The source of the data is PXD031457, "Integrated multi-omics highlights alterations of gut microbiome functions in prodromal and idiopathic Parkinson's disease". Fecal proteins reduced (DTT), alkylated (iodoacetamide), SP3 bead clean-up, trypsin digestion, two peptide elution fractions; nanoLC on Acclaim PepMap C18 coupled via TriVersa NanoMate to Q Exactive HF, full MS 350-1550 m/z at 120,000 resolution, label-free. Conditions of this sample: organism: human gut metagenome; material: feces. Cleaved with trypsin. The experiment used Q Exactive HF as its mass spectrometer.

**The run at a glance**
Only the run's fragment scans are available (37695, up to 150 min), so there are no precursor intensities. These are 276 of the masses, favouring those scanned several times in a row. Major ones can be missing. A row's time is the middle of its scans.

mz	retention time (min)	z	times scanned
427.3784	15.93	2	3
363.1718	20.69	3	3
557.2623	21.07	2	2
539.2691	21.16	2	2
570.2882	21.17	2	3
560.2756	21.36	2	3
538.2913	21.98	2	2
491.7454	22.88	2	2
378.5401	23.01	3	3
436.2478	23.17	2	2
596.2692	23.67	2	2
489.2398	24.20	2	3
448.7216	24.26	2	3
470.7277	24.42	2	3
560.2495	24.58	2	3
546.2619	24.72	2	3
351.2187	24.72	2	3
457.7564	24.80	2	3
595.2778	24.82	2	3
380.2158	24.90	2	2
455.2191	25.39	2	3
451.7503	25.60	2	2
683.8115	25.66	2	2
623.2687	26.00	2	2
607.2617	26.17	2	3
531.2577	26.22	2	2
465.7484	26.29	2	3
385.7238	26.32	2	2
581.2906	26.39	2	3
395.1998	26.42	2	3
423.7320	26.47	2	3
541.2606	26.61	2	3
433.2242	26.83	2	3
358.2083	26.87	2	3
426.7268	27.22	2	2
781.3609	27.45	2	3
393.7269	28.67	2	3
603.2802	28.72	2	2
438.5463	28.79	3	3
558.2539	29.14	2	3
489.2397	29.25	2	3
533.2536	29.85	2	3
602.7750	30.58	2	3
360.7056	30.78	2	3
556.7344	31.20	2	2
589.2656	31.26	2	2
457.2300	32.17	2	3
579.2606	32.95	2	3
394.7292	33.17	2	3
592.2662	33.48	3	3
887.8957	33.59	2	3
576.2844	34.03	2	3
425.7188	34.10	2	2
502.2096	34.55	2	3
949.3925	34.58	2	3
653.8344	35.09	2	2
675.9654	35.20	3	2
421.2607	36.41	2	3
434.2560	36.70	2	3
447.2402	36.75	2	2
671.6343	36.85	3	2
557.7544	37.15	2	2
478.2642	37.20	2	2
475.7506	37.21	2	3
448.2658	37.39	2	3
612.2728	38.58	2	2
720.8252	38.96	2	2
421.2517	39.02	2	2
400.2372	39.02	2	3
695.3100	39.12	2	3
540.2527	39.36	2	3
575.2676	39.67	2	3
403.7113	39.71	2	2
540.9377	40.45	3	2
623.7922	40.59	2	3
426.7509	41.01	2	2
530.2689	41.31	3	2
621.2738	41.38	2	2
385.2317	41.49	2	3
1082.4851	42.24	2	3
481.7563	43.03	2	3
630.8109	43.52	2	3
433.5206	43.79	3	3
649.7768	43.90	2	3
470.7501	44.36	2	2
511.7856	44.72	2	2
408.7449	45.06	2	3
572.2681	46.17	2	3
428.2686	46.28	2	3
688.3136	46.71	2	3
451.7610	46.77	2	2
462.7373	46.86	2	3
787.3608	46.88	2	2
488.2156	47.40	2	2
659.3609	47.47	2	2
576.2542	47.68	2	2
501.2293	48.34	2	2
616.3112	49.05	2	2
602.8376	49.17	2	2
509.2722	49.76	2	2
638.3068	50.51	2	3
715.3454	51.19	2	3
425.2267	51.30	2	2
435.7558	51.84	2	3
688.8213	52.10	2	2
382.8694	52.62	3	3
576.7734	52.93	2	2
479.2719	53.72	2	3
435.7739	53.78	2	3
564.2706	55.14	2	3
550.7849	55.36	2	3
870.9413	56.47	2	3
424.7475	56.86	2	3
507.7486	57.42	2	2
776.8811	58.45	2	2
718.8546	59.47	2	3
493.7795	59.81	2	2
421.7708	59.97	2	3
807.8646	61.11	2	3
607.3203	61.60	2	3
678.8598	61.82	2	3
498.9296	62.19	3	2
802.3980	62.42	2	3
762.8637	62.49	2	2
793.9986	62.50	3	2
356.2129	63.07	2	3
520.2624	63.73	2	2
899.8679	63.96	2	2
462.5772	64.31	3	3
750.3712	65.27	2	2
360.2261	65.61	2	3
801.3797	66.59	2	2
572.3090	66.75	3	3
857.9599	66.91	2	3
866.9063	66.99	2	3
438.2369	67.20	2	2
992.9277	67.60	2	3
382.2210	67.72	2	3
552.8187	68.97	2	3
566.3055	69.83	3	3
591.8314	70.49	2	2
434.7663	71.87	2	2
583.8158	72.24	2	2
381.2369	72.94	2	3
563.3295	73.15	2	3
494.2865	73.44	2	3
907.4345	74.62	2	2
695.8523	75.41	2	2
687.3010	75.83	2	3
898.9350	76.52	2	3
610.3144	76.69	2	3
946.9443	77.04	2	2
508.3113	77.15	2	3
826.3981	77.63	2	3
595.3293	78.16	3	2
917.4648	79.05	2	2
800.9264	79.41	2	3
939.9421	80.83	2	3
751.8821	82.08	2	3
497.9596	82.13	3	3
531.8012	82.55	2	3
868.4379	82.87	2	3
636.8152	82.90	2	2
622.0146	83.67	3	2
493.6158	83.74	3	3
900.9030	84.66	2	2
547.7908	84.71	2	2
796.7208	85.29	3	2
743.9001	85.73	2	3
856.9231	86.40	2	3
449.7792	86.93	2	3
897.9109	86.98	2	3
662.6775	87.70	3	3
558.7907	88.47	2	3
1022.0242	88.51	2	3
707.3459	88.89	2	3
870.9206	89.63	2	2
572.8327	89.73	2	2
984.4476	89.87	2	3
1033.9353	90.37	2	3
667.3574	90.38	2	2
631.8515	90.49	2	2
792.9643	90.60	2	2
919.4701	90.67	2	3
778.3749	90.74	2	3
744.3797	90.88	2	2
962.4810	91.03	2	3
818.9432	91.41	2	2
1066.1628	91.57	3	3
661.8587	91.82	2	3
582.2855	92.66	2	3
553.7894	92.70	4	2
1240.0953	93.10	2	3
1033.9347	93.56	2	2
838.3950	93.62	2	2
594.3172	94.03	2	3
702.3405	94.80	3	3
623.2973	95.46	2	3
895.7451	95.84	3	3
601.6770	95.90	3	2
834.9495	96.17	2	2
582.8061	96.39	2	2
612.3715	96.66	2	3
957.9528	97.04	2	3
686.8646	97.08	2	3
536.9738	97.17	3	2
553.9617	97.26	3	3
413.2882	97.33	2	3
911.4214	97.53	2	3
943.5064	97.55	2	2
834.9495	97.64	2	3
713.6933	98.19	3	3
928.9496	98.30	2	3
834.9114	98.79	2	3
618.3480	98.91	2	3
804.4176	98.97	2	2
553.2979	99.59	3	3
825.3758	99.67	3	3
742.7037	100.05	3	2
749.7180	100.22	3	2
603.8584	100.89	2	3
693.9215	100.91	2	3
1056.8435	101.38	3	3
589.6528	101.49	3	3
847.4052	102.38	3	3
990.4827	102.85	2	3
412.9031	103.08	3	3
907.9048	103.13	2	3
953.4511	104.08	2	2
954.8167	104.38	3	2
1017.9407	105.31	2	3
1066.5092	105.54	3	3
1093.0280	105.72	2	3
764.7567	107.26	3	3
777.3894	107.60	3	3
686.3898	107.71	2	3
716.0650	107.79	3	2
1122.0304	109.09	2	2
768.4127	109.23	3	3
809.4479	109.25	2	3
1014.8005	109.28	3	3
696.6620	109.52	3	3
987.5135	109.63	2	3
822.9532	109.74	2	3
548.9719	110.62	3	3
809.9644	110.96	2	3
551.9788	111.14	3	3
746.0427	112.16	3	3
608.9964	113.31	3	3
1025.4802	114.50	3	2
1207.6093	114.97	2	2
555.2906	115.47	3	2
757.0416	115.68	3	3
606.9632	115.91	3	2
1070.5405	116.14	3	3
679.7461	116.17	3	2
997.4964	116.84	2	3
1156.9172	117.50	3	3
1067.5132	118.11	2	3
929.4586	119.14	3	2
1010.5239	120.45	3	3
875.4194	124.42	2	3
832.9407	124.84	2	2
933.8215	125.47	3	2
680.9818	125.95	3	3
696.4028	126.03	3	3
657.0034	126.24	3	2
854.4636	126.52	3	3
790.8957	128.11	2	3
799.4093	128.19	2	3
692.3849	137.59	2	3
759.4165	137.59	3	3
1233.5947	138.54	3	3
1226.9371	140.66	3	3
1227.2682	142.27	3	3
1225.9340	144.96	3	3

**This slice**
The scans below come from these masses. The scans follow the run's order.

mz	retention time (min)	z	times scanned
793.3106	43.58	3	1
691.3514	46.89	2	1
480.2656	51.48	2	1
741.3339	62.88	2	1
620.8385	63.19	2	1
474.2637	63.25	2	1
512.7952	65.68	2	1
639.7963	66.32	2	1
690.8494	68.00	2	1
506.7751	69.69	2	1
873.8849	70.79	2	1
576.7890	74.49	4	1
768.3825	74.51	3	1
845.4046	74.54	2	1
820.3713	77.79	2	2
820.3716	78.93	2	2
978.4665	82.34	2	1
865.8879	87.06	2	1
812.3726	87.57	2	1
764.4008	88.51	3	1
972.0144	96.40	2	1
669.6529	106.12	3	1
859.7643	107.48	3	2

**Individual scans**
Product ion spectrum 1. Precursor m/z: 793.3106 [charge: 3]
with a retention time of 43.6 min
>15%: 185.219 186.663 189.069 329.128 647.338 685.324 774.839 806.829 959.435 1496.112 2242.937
Assignment: GMGTC[+57.0215]C[+57.0215]VSGC[+57.0215]GDINM[+15.9949]DEENKK
Estimated confidence: 60%
What each peak is: y5 at 647.338; y14++ at 806.829; b2 at 189.069; b4-H2O at 329.128

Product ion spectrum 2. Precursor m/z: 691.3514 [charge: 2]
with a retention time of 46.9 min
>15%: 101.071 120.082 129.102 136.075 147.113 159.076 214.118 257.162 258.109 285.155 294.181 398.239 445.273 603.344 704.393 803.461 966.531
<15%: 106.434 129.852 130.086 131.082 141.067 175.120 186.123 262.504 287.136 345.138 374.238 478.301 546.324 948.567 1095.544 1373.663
Assignment: ASQEYVTGTANLK
Estimated confidence: 99%
What each peak is: y1 at 147.113; y3 at 374.238; y4 at 445.273; y5 at 546.324; y6 at 603.344; y7 at 704.393; y8 at 803.461; y9 at 966.531; b2 at 159.076; b3 at 287.136; y1-H2O at 129.102; y1-NH3 at 130.086; b2-H2O at 141.067; a2 at 131.082; int. QE at 258.109; int. SQE at 345.138; imm(Q) at 101.071; imm(Y) at 136.075

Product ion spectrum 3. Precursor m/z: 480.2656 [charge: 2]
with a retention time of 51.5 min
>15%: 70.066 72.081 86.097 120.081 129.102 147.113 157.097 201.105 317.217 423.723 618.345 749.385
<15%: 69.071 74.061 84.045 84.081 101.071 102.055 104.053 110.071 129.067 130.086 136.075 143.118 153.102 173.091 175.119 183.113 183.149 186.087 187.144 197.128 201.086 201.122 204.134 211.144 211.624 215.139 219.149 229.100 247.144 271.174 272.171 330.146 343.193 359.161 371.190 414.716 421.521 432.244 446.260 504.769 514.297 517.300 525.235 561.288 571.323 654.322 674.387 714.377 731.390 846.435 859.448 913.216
Assignment: IPMTAEGLK
Estimated confidence: 99%
What each peak is: y1 at 147.113; y3 at 317.217; y4 at 446.260; y5 at 517.300; y6 at 618.345; y7 at 749.385; y8 at 846.435; y8++ at 423.723; b2 at 211.144; y1-H2O at 129.102; y1-NH3 at 130.086; y8-H2O++ at 414.716; a2 at 183.149; int. TA at 173.091; int. AE at 201.086; int. PM-CO at 201.105; int. PM at 229.100; int. PMT at 330.146; int. AEGL at 371.190; imm(P) at 70.066; imm(T) at 74.061; imm(E-H2O) at 84.045; imm(K-NH3) at 84.081; imm(L/I) at 86.097; imm(E) at 102.055; imm(M) at 104.053

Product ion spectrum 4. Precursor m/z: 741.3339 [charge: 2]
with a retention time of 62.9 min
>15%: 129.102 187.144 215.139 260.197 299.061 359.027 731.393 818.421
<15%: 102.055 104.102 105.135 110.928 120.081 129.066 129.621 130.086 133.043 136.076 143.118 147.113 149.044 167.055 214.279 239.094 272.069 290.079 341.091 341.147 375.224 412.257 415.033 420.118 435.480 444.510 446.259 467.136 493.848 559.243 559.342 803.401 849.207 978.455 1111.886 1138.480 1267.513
Assignment: TLEC[+57.0215]C[+57.0215]SGDLADLK
Estimated confidence: 99%
What each peak is: y1 at 147.113; y2 at 260.197; y3 at 375.224; y4 at 446.259; y5 at 559.342; y7 at 731.393; y8 at 818.421; y9 at 978.455; y10 at 1138.480; y11 at 1267.513; b2 at 215.139; y1-H2O at 129.102; y1-NH3 at 130.086; a2 at 187.144; int. EC[+57.0215]-H2O at 272.069; int. EC[+57.0215] at 290.079; int. C[+57.0215]SGD at 420.118; imm(E) at 102.055; imm(C(cam)) at 133.043

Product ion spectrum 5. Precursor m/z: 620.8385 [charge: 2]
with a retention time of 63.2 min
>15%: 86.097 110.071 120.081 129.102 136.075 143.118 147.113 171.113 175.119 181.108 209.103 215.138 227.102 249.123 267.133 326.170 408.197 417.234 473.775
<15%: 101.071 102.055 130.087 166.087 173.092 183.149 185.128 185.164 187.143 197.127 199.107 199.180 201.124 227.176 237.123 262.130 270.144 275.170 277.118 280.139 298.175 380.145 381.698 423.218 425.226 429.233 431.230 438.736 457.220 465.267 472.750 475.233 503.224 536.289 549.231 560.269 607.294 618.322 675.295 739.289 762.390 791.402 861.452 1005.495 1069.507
Assignment: HAAQKPEVLTF
Estimated confidence: 99%
What each peak is: y1 at 166.087; y2 at 267.133; y7++ at 417.234; b2 at 209.103; b3 at 280.139; b4 at 408.197; b5 at 536.289; b7 at 762.390; b7++ at 381.698; b8 at 861.452; b8++ at 431.230; y2-H2O at 249.123; y8-NH3++ at 472.750; b3-H2O at 262.130; a2 at 181.108; int. LT-CO at 187.143; int. LT-H2O at 197.127; int. PE-CO at 199.107; int. LT at 215.138; int. PE at 227.102; int. PEV at 326.170; imm(L/I) at 86.097; imm(Q) at 101.071; imm(E) at 102.055; imm(H) at 110.071; imm(F) at 120.081

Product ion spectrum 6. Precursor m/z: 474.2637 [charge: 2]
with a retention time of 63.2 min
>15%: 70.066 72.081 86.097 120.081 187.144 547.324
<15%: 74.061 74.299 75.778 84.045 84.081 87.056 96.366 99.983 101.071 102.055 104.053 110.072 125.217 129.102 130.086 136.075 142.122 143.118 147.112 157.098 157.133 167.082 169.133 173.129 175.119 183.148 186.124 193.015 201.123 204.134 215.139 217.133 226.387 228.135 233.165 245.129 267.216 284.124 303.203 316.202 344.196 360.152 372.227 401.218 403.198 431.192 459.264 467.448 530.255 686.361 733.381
Assignment: TIADPFVGK
Estimated confidence: 70%
What each peak is: y1 at 147.112; y2 at 204.134; y3 at 303.203; y5 at 547.324; y7 at 733.381; b2 at 215.139; y1-H2O at 129.102; y1-NH3 at 130.086; y2-H2O at 186.124; a1 at 74.061; a2 at 187.144; int. VG at 157.098; int. PF-CO at 217.133; int. PF at 245.129; int. ADP at 284.124; int. PFV at 344.196; int. DPF at 360.152; int. PFVG at 401.218; int. ADPF at 431.192; imm(P) at 70.066; imm(V) at 72.081; imm(K-NH3) at 84.081; imm(L/I) at 86.097; imm(F) at 120.081

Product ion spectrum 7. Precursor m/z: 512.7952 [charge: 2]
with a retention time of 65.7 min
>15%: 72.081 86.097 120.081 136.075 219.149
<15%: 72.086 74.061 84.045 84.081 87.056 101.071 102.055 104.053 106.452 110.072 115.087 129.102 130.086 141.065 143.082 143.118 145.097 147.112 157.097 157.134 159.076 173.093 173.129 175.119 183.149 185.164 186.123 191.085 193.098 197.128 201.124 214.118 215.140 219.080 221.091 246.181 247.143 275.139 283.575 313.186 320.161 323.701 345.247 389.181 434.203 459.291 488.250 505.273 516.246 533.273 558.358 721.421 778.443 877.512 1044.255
Assignment: FVGYVNVVK
Estimated confidence: 99%
What each peak is: y1 at 147.112; y2 at 246.181; y3 at 345.247; y4 at 459.291; y5 at 558.358; y6 at 721.421; y7 at 778.443; y8 at 877.512; b2 at 247.143; y1-H2O at 129.102; y1-NH3 at 130.086; a2 at 219.149; int. VG at 157.097; int. VN-CO at 186.123; int. GY-CO at 193.098; int. VN at 214.118; int. GY at 221.091; int. VNV at 313.186; int. VGY at 320.161; int. GYVN at 434.203; imm(V) at 72.081; imm(K-NH3) at 84.081; imm(N) at 87.056; imm(F) at 120.081; imm(Y) at 136.075

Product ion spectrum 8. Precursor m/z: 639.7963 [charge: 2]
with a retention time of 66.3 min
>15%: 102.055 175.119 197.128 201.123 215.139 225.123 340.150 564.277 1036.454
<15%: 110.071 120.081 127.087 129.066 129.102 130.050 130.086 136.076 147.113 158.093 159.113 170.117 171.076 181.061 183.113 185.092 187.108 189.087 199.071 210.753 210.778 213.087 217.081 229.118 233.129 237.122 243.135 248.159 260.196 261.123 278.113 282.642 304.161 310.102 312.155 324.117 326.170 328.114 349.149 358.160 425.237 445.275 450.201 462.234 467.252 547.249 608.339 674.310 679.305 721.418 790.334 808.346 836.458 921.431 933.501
Assignment: EIDLEDPYER
Estimated confidence: 99%
What each peak is: y1 at 175.119; y2 at 304.161; y4 at 564.277; y5 at 679.305; y6 at 808.346; y7 at 921.431; y8 at 1036.454; b2 at 243.135; b3 at 358.160; y1-NH3 at 158.093; y3-NH3 at 450.201; y4-NH3 at 547.249; y6-H2O at 790.334; b2-H2O at 225.123; a1 at 102.055; a2 at 215.139; int. DP-CO at 185.092; int. ID-CO at 201.123; int. DP at 213.087; int. ID at 229.118; int. PY-CO at 233.129; int. PY at 261.123; imm(Y) at 136.076

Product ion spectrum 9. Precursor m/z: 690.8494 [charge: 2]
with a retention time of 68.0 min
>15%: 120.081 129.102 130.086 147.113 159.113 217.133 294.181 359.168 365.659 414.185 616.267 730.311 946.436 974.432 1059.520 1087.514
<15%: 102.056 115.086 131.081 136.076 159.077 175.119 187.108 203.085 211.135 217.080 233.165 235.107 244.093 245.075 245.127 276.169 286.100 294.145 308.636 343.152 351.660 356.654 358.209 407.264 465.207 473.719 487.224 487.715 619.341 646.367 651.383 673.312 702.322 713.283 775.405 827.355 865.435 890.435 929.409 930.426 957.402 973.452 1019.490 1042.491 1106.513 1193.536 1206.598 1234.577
Assignment: RSDQENPFIFK
Estimated confidence: 99%
What each peak is: y1 at 147.113; y2 at 294.181; y3 at 407.264; y5 at 651.383; b3 at 359.168; b4 at 487.224; b5 at 616.267; b5++ at 308.636; b6 at 730.311; b6++ at 365.659; b7 at 827.355; b7++ at 414.185; b8 at 974.432; b8++ at 487.715; b9 at 1087.514; b10 at 1234.577; y1-H2O at 129.102; y1-NH3 at 130.086; y2-H2O at 276.169; b6-NH3 at 713.283; b6-H2O++ at 356.654; b8-NH3 at 957.402; a8 at 946.436; a9 at 1059.520; int. PF-CO at 217.133; int. DQ at 244.093; int. PF at 245.127; int. PFI at 358.209; imm(E) at 102.056; imm(F) at 120.081

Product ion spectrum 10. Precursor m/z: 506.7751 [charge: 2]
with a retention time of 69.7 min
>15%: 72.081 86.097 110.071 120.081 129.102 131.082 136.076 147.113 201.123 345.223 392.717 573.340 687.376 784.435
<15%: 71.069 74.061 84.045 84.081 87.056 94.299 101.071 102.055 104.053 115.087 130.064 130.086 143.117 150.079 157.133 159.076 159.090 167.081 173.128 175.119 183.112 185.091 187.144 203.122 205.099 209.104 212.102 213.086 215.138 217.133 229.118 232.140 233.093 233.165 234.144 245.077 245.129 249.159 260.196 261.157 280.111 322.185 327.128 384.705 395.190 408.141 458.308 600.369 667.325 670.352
Assignment: LDPNDILGR
Estimated confidence: 99%
What each peak is: y1 at 175.119; y2 at 232.140; y3 at 345.223; y4 at 458.308; y5 at 573.340; y6 at 687.376; y7 at 784.435; y7++ at 392.717; b2 at 229.118; y6-NH3 at 670.352; a2 at 201.123; int. DPN at 327.128; imm(L/I) at 86.097; imm(N) at 87.056

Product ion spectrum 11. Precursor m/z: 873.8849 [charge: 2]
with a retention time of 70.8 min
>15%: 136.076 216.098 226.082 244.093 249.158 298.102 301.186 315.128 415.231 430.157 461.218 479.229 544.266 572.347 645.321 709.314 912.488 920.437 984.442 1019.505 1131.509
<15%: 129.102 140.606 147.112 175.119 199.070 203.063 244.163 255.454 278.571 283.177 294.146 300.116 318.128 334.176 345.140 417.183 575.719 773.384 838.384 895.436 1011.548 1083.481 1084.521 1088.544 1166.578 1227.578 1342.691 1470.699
Assignment: NEADSFVFQTENAM[+15.9949]K
Estimated confidence: 98%
What each peak is: y1 at 147.112; y2 at 294.146; y4 at 479.229; y6 at 709.314; y8 at 984.442; b2 at 244.093; b3 at 315.128; b4 at 430.157; y1-H2O at 129.102; y3-CH4SO at 301.186; y4-CH4SO at 415.231; y4-H2O at 461.218; y5-CH4SO at 544.266; y6-CH4SO at 645.321; y8-CH4SO at 920.437; y9-CH4SO at 1019.505; y10-CH4SO at 1166.578; b2-H2O at 226.082; b3-NH3 at 298.102; a2 at 216.098; int. SFV at 334.176; int. TEN at 345.140

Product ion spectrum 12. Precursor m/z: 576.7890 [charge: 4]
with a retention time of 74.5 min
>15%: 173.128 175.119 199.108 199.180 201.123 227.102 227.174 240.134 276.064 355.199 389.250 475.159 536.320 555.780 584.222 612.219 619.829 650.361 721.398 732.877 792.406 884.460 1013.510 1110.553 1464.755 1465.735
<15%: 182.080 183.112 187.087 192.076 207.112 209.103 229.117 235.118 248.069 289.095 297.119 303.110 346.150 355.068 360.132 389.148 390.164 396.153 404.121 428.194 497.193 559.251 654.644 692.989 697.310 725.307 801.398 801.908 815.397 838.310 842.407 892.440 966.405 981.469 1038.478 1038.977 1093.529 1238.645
Assignment: LLDC[+57.0215]QAHPEKPEYANFTIR via the M+2 peak
Estimated confidence: 99%
What each peak is: y1 at 175.119; y3 at 389.250; y4 at 536.320; y5 at 650.361; y6 at 721.398; y7 at 884.460; y8 at 1013.510; y9 at 1110.553; y9++ at 555.780; y10 at 1238.645; y10++ at 619.829; y12 at 1464.755; y12++ at 732.877; y13++ at 801.398; y17++ at 1038.478; b2 at 227.174; y9-NH3 at 1093.529; y13-H2O++ at 792.406; y15-NH3++ at 892.440; a2 at 199.180; int. PE-CO at 199.108; int. LD-CO at 201.123; int. AH at 209.103; int. PE at 227.102; int. LD at 229.117; int. HP at 235.118; int. DC[+57.0215]-CO at 248.069; int. DC[+57.0215] at 276.064; int. C[+57.0215]Q at 289.095; int. PEK at 355.199; int. C[+57.0215]QA at 360.132; int. LDC[+57.0215] at 389.148; int. PEY at 390.164; int. DC[+57.0215]Q at 404.121; int. DC[+57.0215]QA at 475.159; int. C[+57.0215]QAH at 497.193; y17++ isotope at 1038.977

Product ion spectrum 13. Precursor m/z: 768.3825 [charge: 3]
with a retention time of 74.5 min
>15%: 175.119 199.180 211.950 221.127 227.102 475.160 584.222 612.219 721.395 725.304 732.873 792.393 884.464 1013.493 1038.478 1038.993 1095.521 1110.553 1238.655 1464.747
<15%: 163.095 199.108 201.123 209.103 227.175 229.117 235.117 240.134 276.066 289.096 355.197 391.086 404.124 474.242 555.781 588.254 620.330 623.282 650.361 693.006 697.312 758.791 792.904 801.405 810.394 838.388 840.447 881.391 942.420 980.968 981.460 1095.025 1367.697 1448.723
Assignment: LLDC[+57.0215]QAHPEKPEYANFTIR via the M+1 peak
Estimated confidence: 99%
What each peak is: y1 at 175.119; y5 at 650.361; y6 at 721.395; y7 at 884.464; y8 at 1013.493; y9 at 1110.553; y9++ at 555.781; y10 at 1238.655; y11 at 1367.697; y12 at 1464.747; y12++ at 732.873; y13++ at 801.405; y16++ at 980.968; y17++ at 1038.478; y18++ at 1095.025; b2 at 227.175; b7 at 838.388; y13-H2O++ at 792.393; a2 at 199.180; a7 at 810.394; int. PE-CO at 199.108; int. LD-CO at 201.123; int. AH at 209.103; int. PE at 227.102; int. LD at 229.117; int. HP at 235.117; int. DC[+57.0215] at 276.066; int. C[+57.0215]Q at 289.096; int. PEK at 355.197; int. DC[+57.0215]Q at 404.124; int. DC[+57.0215]QA at 475.160; y18++ isotope at 1095.521

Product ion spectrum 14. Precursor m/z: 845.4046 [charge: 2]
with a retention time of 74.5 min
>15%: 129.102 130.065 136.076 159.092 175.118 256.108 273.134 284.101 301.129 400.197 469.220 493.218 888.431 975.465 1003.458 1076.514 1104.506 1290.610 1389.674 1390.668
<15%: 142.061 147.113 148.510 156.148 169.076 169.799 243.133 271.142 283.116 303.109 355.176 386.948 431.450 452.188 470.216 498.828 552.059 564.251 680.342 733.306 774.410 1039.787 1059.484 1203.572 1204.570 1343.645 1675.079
Assignment: NWVSVTS[+27.9949]PVQASAC[+57.0215]R
Estimated confidence: 50%
Could also be: NWVSVT[+27.9949]SPVQASAC[+57.0215]R [35%]
Too few site-determining ions to place the modification firmly.
What each peak is for the first candidate: y1 at 175.118; y4 at 493.218; y5 at 564.251; y8 at 888.431; y9 at 1003.458; y10 at 1104.506; y11 at 1203.572; y12 at 1290.610; y13 at 1389.674; b2 at 301.129; b3 at 400.197; b2-H2O at 283.116; b2-NH3 at 284.101; b4-H2O at 469.220; a2 at 273.134; imm(W) at 159.092; y11 isotope at 1204.570; y13 isotope at 1390.668

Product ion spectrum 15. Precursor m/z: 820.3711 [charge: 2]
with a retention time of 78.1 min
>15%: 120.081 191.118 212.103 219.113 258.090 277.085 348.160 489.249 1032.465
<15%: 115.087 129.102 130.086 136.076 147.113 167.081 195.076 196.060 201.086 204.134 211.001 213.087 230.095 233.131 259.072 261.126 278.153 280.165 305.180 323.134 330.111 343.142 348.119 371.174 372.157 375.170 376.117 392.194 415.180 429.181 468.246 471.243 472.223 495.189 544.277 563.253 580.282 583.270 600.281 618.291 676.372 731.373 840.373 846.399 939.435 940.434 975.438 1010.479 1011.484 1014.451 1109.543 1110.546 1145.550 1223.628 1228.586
Assignment: FAEM[+15.9949]LGEDLEPNMK
Estimated confidence: 99%
What each peak is: y1 at 147.113; y2 at 278.153; y3 at 392.194; y4 at 489.249; y5 at 618.291; y6 at 731.373; y7 at 846.399; y8 at 975.438; y9 at 1032.465; y10 at 1145.550; b2 at 219.113; b4 at 495.189; y1-H2O at 129.102; y1-NH3 at 130.086; y2-NH3 at 261.126; y3-NH3 at 375.170; y4-NH3 at 472.223; y5-H2O at 600.281; y9-H2O at 1014.451; y11-CH4SO at 1228.586; b5-CH4SO at 544.277; a2 at 191.118; int. AE at 201.086; int. PN at 212.103; int. EM[+15.9949]-H2O at 259.072; int. EM[+15.9949] at 277.085; int. AEM[+15.9949]-H2O at 330.111; int. PNM at 343.142; int. AEM[+15.9949] at 348.119; int. LGED at 415.180; imm(F) at 120.081

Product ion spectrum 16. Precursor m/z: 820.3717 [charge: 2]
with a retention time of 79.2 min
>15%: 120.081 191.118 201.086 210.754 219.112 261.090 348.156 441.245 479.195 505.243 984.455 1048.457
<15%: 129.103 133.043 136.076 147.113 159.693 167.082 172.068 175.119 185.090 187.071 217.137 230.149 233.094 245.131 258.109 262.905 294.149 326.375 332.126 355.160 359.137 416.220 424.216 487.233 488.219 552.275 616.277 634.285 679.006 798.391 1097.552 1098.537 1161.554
Assignment: FAEMLGEDLEPNM[+15.9949]K
Estimated confidence: 99%
What each peak is: y1 at 147.113; y2 at 294.149; y4 at 505.243; y5 at 634.285; y9 at 1048.457; y10 at 1161.554; b2 at 219.112; b3 at 348.156; b4 at 479.195; y1-H2O at 129.103; y2-CH4SO at 230.149; y4-CH4SO at 441.245; y4-H2O at 487.233; y4-NH3 at 488.219; y5-H2O at 616.277; y9-CH4SO at 984.455; y10-CH4SO at 1097.552; a2 at 191.118; int. GE at 187.071; int. AE at 201.086; int. ML-CO at 217.137; int. EM-CO at 233.094; int. ML at 245.131; int. EM at 261.090; int. AEM at 332.126; int. PNM[+15.9949] at 359.137; imm(F) at 120.081

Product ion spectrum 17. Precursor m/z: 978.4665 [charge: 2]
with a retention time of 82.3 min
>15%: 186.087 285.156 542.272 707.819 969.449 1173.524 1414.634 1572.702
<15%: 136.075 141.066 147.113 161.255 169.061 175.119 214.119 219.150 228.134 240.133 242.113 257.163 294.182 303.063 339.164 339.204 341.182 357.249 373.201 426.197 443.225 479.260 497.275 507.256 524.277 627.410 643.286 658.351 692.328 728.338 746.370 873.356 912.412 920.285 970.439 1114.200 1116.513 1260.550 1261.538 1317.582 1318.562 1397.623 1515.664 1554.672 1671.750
Assignment: ANVVGTPGSGFGPSGEGYFR
Estimated confidence: 99%
What each peak is: y1 at 175.119; y4 at 542.272; y6 at 728.338; y8 at 912.412; y9 at 969.449; y10 at 1116.513; y11 at 1173.524; y12 at 1260.550; y13 at 1317.582; y14++ at 707.819; y15 at 1515.664; y16 at 1572.702; y17 at 1671.750; b2 at 186.087; b3 at 285.156; b16 at 1414.634; y16-H2O at 1554.672; b2-NH3 at 169.061; b6-H2O at 524.277; b16-NH3 at 1397.623; a3 at 257.163; int. NV at 214.119; int. PGS at 242.113; imm(Y) at 136.075

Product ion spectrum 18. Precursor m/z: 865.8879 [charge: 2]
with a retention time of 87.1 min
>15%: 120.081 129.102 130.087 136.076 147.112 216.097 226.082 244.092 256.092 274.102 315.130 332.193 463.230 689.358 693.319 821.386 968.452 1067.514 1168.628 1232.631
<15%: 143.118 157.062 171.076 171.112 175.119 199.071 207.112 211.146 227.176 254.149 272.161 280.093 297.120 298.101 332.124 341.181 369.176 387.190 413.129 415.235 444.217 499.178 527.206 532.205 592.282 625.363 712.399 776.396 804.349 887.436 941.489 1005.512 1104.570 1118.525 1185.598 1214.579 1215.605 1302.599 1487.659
Against scan 11, this peptide measures about 15.99 Da lighter. Shared peaks include that scan's b2, b3 and y1. Moved by the same mass: scan 11's y4 to 463.230, y6 to 693.319, y8 to 968.452.
Assignment: NEADSFVFQTENAMK
Estimated confidence: 99%
What each peak is: y1 at 147.112; y4 at 463.230; y5 at 592.282; y6 at 693.319; y7 at 821.386; y8 at 968.452; y9 at 1067.514; y10 at 1214.579; y13 at 1487.659; b2 at 244.092; b3 at 315.130; y1-H2O at 129.102; y1-NH3 at 130.087; y7-NH3 at 804.349; b2-H2O at 226.082; b3-H2O at 297.120; b3-NH3 at 298.101; b4-NH3 at 413.129; b5-H2O at 499.178; a2 at 216.097; int. ADS-H2O at 256.092; int. ADS at 274.102; imm(F) at 120.081

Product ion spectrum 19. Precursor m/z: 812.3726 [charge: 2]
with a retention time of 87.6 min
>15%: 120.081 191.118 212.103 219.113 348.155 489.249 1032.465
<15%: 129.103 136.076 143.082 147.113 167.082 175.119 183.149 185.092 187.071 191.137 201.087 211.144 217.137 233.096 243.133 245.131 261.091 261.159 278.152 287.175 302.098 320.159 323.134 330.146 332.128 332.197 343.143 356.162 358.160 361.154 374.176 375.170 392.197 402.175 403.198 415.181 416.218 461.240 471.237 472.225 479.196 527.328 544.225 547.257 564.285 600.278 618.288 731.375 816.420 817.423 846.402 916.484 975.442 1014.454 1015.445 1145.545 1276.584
Relative to scan 15, this peptide measures about 16.00 Da lighter. Recurring here: scan 15's y3, y4, y5, y6, y7, y8, y9 and y10. Shifted by that mass: that scan's b4 to 479.196.
Assignment: FAEMLGEDLEPNMK
Estimated confidence: 99%
What each peak is: y1 at 147.113; y2 at 278.152; y3 at 392.197; y4 at 489.249; y5 at 618.288; y6 at 731.375; y7 at 846.402; y8 at 975.442; y9 at 1032.465; y10 at 1145.545; y11 at 1276.584; b2 at 219.113; b3 at 348.155; b4 at 479.196; y1-H2O at 129.103; y3-NH3 at 375.170; y4-H2O at 471.237; y4-NH3 at 472.225; y5-H2O at 600.278; y9-H2O at 1014.454; y9-NH3 at 1015.445; b3-H2O at 330.146; a2 at 191.118; a3 at 320.159; int. GE at 187.071; int. AE at 201.087; int. PN at 212.103; int. ML-CO at 217.137; int. EM-CO at 233.096; int. LE at 243.133; int. ML at 245.131; int. EM at 261.091; int. GED at 302.098; int. AEM at 332.128; int. PNM at 343.143; int. EML-H2O at 356.162; int. EDL at 358.160; int. EML at 374.176; int. LGED at 415.181; imm(F) at 120.081

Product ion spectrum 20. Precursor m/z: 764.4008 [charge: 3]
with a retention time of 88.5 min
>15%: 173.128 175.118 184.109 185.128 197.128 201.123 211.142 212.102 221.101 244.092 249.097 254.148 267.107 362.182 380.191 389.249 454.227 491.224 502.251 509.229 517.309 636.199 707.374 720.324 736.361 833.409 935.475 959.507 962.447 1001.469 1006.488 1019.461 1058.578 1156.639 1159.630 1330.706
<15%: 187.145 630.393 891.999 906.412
Assignment: EHLEPNLEGLTVEEAIQNKK
Estimated confidence: 99%
What each peak is: y3 at 389.249; y4 at 517.309; y5 at 630.393; y8 at 959.507; y9 at 1058.578; y10 at 1159.630; y16++ at 891.999; b2 at 267.107; b3 at 380.191; b4 at 509.229; b6 at 720.324; b7 at 833.409; b8 at 962.447; b9 at 1019.461; b2-H2O at 249.097; b3-H2O at 362.182; b4-H2O at 491.224; b9-H2O at 1001.469; int. TV-CO at 173.128; int. AI at 185.128; int. TV at 201.123; int. PN at 212.102; int. LEPN at 454.227

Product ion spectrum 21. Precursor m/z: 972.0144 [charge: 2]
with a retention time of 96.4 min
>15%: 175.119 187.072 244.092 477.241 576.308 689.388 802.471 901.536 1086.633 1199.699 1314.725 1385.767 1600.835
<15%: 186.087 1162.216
Assignment: DAGVTNADLGQVLLVGGSTR
Estimated confidence: 99%
What each peak is: y1 at 175.119; y5 at 477.241; y6 at 576.308; y7 at 689.388; y8 at 802.471; y9 at 901.536; y11 at 1086.633; y12 at 1199.699; y13 at 1314.725; y14 at 1385.767; y16 at 1600.835; b2 at 187.072; b3 at 244.092; int. NA at 186.087

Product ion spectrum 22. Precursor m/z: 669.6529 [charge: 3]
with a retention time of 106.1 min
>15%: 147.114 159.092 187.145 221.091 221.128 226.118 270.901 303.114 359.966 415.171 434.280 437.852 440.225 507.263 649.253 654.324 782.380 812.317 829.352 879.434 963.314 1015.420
Assignment: QDDGHIYWIPQFSC[+57.0215]IK
Estimated confidence: 90%
What each peak is: y1 at 147.114; y4 at 507.263; y5 at 654.324; y6 at 782.380; y7 at 879.434; y7++ at 440.225; b7 at 829.352; b7++ at 415.171; b8 at 1015.420; b6-NH3 at 649.253; b7-NH3 at 812.317; int. PQ at 226.118; imm(W) at 159.092

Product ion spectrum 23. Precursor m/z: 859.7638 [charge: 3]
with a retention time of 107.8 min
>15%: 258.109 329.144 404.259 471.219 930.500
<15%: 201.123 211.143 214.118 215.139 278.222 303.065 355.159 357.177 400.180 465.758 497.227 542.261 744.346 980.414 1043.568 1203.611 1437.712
Assignment: AADAAAAIGEGLQSFC[+57.0215]IPGSVADTRK via the M+1 peak
Estimated confidence: 90%
What each peak is: y3 at 404.259; y9 at 930.500; y9++ at 465.758; y10 at 1043.568; y11 at 1203.611; y13 at 1437.712; b3 at 258.109; b4 at 329.144; b5 at 400.180; b6 at 471.219; b7 at 542.261; int. IP at 211.143; int. AAA at 214.118; int. IGEG at 357.177

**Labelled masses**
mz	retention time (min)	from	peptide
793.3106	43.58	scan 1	GMGTC[+57.0215]C[+57.0215]VSGC[+57.0215]GDINM[+15.9949]DEENKK (uncertain)
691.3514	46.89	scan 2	ASQEYVTGTANLK
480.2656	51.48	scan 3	IPMTAEGLK
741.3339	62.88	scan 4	TLEC[+57.0215]C[+57.0215]SGDLADLK
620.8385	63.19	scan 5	HAAQKPEVLTF
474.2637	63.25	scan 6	TIADPFVGK (uncertain)
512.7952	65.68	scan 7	FVGYVNVVK
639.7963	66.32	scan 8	EIDLEDPYER
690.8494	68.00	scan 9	RSDQENPFIFK
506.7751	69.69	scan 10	LDPNDILGR
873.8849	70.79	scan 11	NEADSFVFQTENAM[+15.9949]K
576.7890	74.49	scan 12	LLDC[+57.0215]QAHPEKPEYANFTIR via the M+2 peak
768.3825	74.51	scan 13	LLDC[+57.0215]QAHPEKPEYANFTIR via the M+1 peak
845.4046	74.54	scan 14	NWVSVTS[+27.9949]PVQASAC[+57.0215]R (site uncertain)
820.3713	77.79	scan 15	FAEM[+15.9949]LGEDLEPNMK
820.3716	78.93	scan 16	FAEMLGEDLEPNM[+15.9949]K
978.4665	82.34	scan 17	ANVVGTPGSGFGPSGEGYFR
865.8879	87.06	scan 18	NEADSFVFQTENAMK
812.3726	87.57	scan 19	FAEMLGEDLEPNMK
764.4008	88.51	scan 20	EHLEPNLEGLTVEEAIQNKK
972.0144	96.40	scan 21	DAGVTNADLGQVLLVGGSTR
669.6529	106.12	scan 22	QDDGHIYWIPQFSC[+57.0215]IK
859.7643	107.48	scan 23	AADAAAAIGEGLQSFC[+57.0215]IPGSVADTRK via the M+1 peak